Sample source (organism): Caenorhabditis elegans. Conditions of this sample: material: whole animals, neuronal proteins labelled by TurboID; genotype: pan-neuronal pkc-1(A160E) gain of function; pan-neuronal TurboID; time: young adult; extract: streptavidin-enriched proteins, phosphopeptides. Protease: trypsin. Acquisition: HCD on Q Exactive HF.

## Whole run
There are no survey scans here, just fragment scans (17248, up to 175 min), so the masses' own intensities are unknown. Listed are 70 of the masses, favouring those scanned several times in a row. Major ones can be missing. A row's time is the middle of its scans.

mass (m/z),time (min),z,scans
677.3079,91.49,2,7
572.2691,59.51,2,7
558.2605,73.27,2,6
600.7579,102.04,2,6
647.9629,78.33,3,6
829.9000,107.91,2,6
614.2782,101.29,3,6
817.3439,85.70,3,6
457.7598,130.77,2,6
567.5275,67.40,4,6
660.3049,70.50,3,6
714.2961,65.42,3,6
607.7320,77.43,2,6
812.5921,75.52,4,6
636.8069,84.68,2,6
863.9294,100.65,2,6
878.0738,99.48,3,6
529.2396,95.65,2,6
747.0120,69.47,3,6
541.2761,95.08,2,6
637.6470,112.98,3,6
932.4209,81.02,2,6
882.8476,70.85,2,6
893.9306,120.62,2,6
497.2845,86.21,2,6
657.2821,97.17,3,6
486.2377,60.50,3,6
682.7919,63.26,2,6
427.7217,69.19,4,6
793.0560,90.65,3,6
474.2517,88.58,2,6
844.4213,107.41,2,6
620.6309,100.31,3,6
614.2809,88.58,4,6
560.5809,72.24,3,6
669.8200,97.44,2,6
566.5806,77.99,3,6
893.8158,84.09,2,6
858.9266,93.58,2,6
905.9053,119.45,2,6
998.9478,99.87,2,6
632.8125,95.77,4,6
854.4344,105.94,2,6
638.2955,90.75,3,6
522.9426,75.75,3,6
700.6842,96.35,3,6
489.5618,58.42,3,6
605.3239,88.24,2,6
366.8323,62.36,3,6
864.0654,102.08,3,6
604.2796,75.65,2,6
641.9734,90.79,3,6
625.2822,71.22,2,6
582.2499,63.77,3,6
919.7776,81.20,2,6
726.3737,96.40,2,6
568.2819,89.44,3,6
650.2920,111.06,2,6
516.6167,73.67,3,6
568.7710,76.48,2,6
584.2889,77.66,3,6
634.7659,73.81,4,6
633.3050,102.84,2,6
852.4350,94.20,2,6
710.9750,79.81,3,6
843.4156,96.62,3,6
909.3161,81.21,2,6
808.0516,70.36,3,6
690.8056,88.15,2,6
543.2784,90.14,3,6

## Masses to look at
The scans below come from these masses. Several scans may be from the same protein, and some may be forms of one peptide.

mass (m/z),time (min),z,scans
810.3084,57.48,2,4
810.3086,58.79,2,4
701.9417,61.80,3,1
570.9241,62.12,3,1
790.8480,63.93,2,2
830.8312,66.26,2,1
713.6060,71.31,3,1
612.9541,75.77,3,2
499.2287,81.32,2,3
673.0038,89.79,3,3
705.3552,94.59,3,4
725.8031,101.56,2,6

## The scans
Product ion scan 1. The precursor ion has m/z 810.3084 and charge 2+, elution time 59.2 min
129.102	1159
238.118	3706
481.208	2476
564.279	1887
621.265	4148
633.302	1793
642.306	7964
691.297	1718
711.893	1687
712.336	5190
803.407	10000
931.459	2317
Candidates:
1) S(ph)APAS(ph)DGAPAASAGSSR (0.90)
Protein: Protein LSM14 homolog car-1 (car-1, Q9XW17)
What each peak is: b3-H3PO4 at 238.12, y6 at 564.28, y15-H3PO4 2+ at 642.31, y15 2+ at 691.30, y9 at 803.41, y11 at 931.46

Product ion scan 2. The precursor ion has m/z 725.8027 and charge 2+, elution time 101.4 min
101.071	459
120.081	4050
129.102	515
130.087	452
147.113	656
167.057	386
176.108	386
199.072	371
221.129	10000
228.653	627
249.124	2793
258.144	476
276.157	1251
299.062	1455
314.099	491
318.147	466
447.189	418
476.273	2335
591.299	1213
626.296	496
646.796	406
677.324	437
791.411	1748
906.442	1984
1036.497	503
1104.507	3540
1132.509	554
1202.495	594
Candidates:
1) TFS(ph)EDSLDSLEK (0.99)
Protein: GLOBIN domain-containing protein (glb-24, Q8MPY8)
What each peak is: imm F at 120.08, y1-H2O at 129.10, y1-NH3 at 130.09, y1 at 147.11, a2 at 221.13, b2 at 249.12, y2-H2O at 258.14, y2 at 276.16, b3-H3PO4 at 318.15, b4-H3PO4 at 447.19, y4 at 476.27, y5 at 591.30, y11-H3PO4 2+ at 626.30, y7 at 791.41, y8 at 906.44, y10-H3PO4 at 1104.51, y10 at 1202.50

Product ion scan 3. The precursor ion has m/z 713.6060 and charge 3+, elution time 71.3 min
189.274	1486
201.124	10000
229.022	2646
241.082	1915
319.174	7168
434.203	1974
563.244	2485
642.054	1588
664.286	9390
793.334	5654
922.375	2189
Candidates:
1) DIPHEDVS(ph)DEEETEDGSR (0.90)
Protein: Daf-12-interacting protein 1 (din-1, G5EGK6)
What each peak is: a2 at 201.12, y3 at 319.17, y4 at 434.20, y5 at 563.24, y6 at 664.29, y7 at 793.33, y8 at 922.38

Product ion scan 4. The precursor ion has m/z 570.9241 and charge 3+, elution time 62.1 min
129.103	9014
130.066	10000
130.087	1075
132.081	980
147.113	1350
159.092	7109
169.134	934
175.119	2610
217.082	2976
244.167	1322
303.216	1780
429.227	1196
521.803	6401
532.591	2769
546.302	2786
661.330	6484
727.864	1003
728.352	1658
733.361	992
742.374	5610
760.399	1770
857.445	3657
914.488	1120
Candidates:
1) WSRENT(ph)PVDNEKR (0.70)
2) WS(ph)RENTPVDNEKR (0.30)
Protein: Uncharacterized protein (CELE_ZK1058.9, C9IY21)
What each peak is (top candidate): imm W at 159.09, y1 at 175.12, y2 at 303.22, y7 2+ at 429.23, y4 at 546.30, y5 at 661.33, y6 at 760.40, y7 at 857.45

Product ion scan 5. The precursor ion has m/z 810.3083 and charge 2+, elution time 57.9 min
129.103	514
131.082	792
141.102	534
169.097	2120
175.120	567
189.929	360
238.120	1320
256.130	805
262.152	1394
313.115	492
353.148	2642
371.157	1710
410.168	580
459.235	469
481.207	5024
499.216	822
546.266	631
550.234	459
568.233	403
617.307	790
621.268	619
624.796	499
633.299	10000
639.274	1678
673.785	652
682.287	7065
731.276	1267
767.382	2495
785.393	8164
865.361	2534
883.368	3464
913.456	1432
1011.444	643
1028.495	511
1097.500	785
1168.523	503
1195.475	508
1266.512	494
Candidates:
1) SAPAS(ph)DGAPAASAGS(ph)SR (0.75)
2) SAPAS(ph)DGAPAAS(ph)AGSSR (0.15)
3) SAPAS(ph)DGAPAASAGSS(ph)R (0.10)
Protein: Protein LSM14 homolog car-1 (car-1, Q9XW17)
What each peak is (top candidate): a2 at 131.08, int. AP-CO at 141.10, int. AP at 169.10, y1 at 175.12, b3-H2O at 238.12, b3 at 256.13, y2 at 262.15, y5-H3PO4 at 459.24, y6-H3PO4 at 546.27, b7-H3PO4 at 568.23, y7-H3PO4 at 617.31, b8-H3PO4 at 639.27, y15-H3PO4 2+ at 682.29, y15 2+ at 731.28, y9-H3PO4 at 785.39, y9-H2O at 865.36, y9 at 883.37, y11-H3PO4 at 913.46, y13-H3PO4 at 1195.48, y14-H3PO4 at 1266.51

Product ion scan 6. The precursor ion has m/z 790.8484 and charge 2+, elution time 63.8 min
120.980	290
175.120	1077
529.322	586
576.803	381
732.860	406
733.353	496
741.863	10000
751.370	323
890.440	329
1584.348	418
Candidates:
1) SAGDLSC(cam)PPS(ph)PTRR (0.70)
2) SAGDLS(ph)C(cam)PPSPTRR (0.15)
Protein: GLOBIN domain-containing protein (glb-24, Q8MPY8)
What each peak is (top candidate): y1 at 175.12, y4 at 529.32, y10-H3PO4 2+ at 576.80, parent-H3PO4 2+ at 741.86, y7 at 890.44

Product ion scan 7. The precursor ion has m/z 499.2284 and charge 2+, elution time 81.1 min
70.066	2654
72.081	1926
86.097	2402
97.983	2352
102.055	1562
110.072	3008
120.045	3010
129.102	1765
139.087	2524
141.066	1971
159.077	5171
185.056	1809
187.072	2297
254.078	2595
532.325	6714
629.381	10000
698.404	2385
Candidates:
1) SNS(ph)PPIFR (0.90)
Protein: Desumoylating isopeptidase 1 homolog (F36D4.5, H2KZK4)
What each peak is: imm P at 70.07, imm L/I at 86.10, b2-NH3 at 185.06, y4 at 532.33, y5 at 629.38, y6-H3PO4 at 698.40

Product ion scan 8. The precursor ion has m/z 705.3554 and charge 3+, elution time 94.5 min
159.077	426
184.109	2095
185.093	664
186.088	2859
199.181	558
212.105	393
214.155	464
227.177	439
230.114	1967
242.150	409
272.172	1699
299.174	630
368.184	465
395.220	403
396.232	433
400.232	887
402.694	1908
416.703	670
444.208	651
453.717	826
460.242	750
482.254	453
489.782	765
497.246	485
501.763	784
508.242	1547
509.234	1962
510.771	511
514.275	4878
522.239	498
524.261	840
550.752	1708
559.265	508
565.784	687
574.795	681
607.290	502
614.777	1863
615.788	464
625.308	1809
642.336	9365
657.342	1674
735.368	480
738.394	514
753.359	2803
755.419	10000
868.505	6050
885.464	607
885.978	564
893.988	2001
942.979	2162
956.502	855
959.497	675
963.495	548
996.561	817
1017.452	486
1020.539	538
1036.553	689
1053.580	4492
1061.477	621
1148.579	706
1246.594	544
Candidates:
1) AGTPSRNS(ph)PLGQIIQNQRP (0.90)
2) AGTPS(ph)RNSPLGQIIQNQRP (0.10)
Protein: Protein LSM14 homolog car-1 (car-1, Q9XW17)
What each peak is (top candidate): int. GT at 159.08, int. PS at 185.09, int. GQ at 186.09, int. II-CO at 199.18, b3-H2O at 212.11, int. QI-CO at 214.16, int. II at 227.18, b3 at 230.11, int. QI at 242.15, y2 at 272.17, int. LGQ at 299.17, y3 at 400.23, b10-H3PO4 2+ at 482.25, y4-NH3 at 497.25, b11-H3PO4 2+ at 510.77, y4 at 514.28, b10-H2O 2+ at 522.24, b11-H2O 2+ at 550.75, b12-H3PO4 2+ at 574.80, b12-H2O 2+ at 614.78, y5-NH3 at 625.31, y5 at 642.34, y6-NH3 at 738.39, b8-H3PO4 at 753.36, y6 at 755.42, y7 at 868.51, y16-H3PO4 2+ at 893.99, y16 2+ at 942.98, b10-H3PO4 at 963.50, y8 at 996.56, b11-H3PO4 at 1020.54, y9-NH3 at 1036.55, y9 at 1053.58, b10 at 1061.48, b12-H3PO4 at 1148.58

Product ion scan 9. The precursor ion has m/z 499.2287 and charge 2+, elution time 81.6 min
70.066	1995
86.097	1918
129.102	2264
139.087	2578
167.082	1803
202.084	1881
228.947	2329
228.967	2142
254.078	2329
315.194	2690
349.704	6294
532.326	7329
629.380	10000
Candidates:
1) SNS(ph)PPIFR (0.90)
Protein: Desumoylating isopeptidase 1 homolog (F36D4.5, H2KZK4)
What each peak is: imm P at 70.07, imm L/I at 86.10, b2 at 202.08, y5 2+ at 315.19, y6-H3PO4 2+ at 349.70, y4 at 532.33, y5 at 629.38

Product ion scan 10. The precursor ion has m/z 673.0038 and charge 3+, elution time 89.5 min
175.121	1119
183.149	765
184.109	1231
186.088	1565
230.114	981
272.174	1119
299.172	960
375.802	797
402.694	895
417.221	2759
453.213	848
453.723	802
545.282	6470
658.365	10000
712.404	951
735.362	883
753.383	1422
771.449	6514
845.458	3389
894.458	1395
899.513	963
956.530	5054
Relative to scan 8, this peptide measures about 97.05 Da lighter. The peaks in common include scan 8's b3. Moved by the same mass: scan 8's y2 to 175.12 (y1 here), y4 to 417.22 (y3 here), y5 to 545.28 (y4 here), y6 to 658.37 (y5 here), y7 to 771.45 (y6 here).
Candidates:
1) AGTPSRNS(ph)PLGQIIQNQR (0.80)
2) AGTPS(ph)RNSPLGQIIQNQR (0.05)
Protein: Protein LSM14 homolog car-1 (car-1, Q9XW17)
What each peak is (top candidate): y1 at 175.12, int. GQ at 186.09, b3 at 230.11, int. LGQ at 299.17, y3 at 417.22, y4 at 545.28, y5 at 658.37, y6 at 771.45, y15-H3PO4 2+ at 845.46, y15 2+ at 894.46, y7 at 899.51, y8 at 956.53

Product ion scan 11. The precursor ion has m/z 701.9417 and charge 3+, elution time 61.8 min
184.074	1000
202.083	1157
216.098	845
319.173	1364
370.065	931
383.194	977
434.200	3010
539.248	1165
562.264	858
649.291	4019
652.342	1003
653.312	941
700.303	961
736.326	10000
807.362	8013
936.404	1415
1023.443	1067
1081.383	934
Candidates:
1) SDS(ph)PGLDSQNSEASSQDSGR (0.75)
2) S(ph)DSPGLDSQNSEASSQDSGR (0.20)
Protein: KH domain-containing protein akap-1 (akap-1, Q09285)
What each peak is (top candidate): int. NS at 202.08, int. SQ at 216.10, y3 at 319.17, b3 at 370.07, int. PGLD at 383.19, y4 at 434.20, b6-H3PO4 at 539.25, y5 at 562.26, y6 at 649.29, y7 at 736.33, y8 at 807.36, y9 at 936.40, y10 at 1023.44, b10 at 1081.38

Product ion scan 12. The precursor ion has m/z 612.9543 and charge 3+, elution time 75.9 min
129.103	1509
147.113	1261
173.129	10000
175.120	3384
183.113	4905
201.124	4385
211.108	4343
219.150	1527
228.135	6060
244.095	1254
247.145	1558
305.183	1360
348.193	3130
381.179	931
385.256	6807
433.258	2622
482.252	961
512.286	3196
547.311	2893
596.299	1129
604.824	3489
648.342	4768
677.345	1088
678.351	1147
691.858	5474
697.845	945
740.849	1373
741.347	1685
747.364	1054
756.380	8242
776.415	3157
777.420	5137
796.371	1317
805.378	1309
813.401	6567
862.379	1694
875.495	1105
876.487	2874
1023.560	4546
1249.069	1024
Candidates:
1) LNESSDIDRSPAS(ph)PLR (0.75)
2) LNESSDIDRS(ph)PASPLR (0.25)
Protein: KH domain-containing protein akap-1 (akap-1, Q09285)
What each peak is (top candidate): y1 at 175.12, b2-NH3 at 211.11, b2 at 228.14, int. NE at 244.10, y3 at 385.26, y8-H3PO4 2+ at 433.26, y10-H3PO4 2+ at 547.31, y10 2+ at 596.30, y11-H3PO4 2+ at 604.82, y12-H3PO4 2+ at 648.34, y13-H3PO4 2+ at 691.86, y13 2+ at 740.85, b7-H2O at 741.35, y14-H3PO4 2+ at 756.38, y14-H2O 2+ at 796.37, y14 2+ at 805.38, y15-H3PO4 2+ at 813.40, y15 2+ at 862.38
Probably co-isolated: SIFVVDKEASK (2+, m/z 611.84): y1 at 147.11, b2 at 201.12, y3 at 305.18, b3 at 348.19, y6 at 677.35, y7 at 776.42

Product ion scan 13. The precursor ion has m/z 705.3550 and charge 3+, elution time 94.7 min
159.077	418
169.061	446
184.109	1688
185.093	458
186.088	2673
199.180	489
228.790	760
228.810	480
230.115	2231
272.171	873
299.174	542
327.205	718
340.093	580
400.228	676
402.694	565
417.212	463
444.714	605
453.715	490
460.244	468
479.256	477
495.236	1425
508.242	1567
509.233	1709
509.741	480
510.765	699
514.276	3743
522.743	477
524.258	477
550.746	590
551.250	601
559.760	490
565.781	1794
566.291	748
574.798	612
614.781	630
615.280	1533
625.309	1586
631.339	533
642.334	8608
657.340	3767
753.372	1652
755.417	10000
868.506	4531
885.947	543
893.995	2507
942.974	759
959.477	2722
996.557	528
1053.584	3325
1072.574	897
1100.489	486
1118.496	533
Same precursor as scan 8 and at about the same time. The peaks in common include that scan's y3, y4, y5, y6, y7, y8, y9 and y16 2+.
Candidates:
1) AGTPSRNS(ph)PLGQIIQNQRP (0.85)
2) AGTPS(ph)RNSPLGQIIQNQRP (0.10)
Protein: Protein LSM14 homolog car-1 (car-1, Q9XW17)
What each peak is (top candidate): int. GT at 159.08, int. PS at 185.09, int. GQ at 186.09, b3 at 230.12, y2 at 272.17, int. LGQ at 299.17, y3 at 400.23, b11-H3PO4 2+ at 510.77, y4 at 514.28, b11-H2O 2+ at 550.75, b11-NH3 2+ at 551.25, b11 2+ at 559.76, b12-H3PO4 2+ at 574.80, b12-H2O 2+ at 614.78, b12-NH3 2+ at 615.28, y5-NH3 at 625.31, b13-H3PO4 2+ at 631.34, y5 at 642.33, b8-H3PO4 at 753.37, y6 at 755.42, y7 at 868.51, y15-NH3 2+ at 885.95, y16-H3PO4 2+ at 894.00, y16 2+ at 942.97, y8 at 996.56, y9 at 1053.58, b11-H2O at 1100.49, b11 at 1118.50

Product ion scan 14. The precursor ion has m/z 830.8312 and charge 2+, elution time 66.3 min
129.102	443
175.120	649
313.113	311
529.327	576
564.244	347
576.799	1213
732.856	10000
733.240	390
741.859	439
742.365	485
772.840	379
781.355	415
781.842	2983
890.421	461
Candidates:
1) S(ph)AGDLSC(cam)PPS(ph)PTRR (0.80)
Protein: GLOBIN domain-containing protein (glb-24, Q8MPY8), if the peptide is right
What each peak is: y1 at 175.12, b4-H3PO4 at 313.11, y4 at 529.33, y10-H3PO4 2+ at 576.80, parent-H3PO4 2+ at 781.84, y7 at 890.42

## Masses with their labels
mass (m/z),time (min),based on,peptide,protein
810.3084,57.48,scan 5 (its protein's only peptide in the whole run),SAPAS(ph)DGAPAASAGS(ph)SR (site uncertain),car-1 (rests on one peptide)
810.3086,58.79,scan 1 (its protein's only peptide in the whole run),S(ph)APAS(ph)DGAPAASAGSSR,car-1 (rests on one peptide)
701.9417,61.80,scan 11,SDS(ph)PGLDSQNSEASSQDSGR (site uncertain),akap-1
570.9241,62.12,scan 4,WSRENT(ph)PVDNEKR (site uncertain),Uncharacterized protein (C9IY21)
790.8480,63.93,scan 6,SAGDLSC(cam)PPS(ph)PTRR (site uncertain),glb-24
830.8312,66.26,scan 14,S(ph)AGDLSC(cam)PPS(ph)PTRR (uncertain),"glb-24, if the peptide is right"
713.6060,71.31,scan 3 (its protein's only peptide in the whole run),DIPHEDVS(ph)DEEETEDGSR,din-1 (rests on one peptide)
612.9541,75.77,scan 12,LNESSDIDRSPAS(ph)PLR (site uncertain),akap-1
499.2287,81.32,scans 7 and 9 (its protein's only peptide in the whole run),SNS(ph)PPIFR,F36D4.5 (rests on one peptide)
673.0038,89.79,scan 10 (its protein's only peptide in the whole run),AGTPSRNS(ph)PLGQIIQNQR (site uncertain),car-1 (rests on one peptide)
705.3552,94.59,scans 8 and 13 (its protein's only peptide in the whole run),AGTPSRNS(ph)PLGQIIQNQRP (site uncertain),car-1 (rests on one peptide)
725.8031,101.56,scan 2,TFS(ph)EDSLDSLEK,glb-24

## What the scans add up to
- Scans 1, 5, 8, 10 and 13: 3 peptides of Protein LSM14 homolog car-1 (car-1, Q9XW17). These scans cover residues 103-138 of its 340 residues.
- Scans 2 and 6: 2 peptides of GLOBIN domain-containing protein (glb-24, Q8MPY8). These scans cover residues 50-61 and 122-135 of its 322 residues. Scan 14 may belong here too.
- Scans 11 and 12: 2 peptides of KH domain-containing protein akap-1 (akap-1, Q09285). These scans cover residues 375-390 and 489-508 of its 867 residues.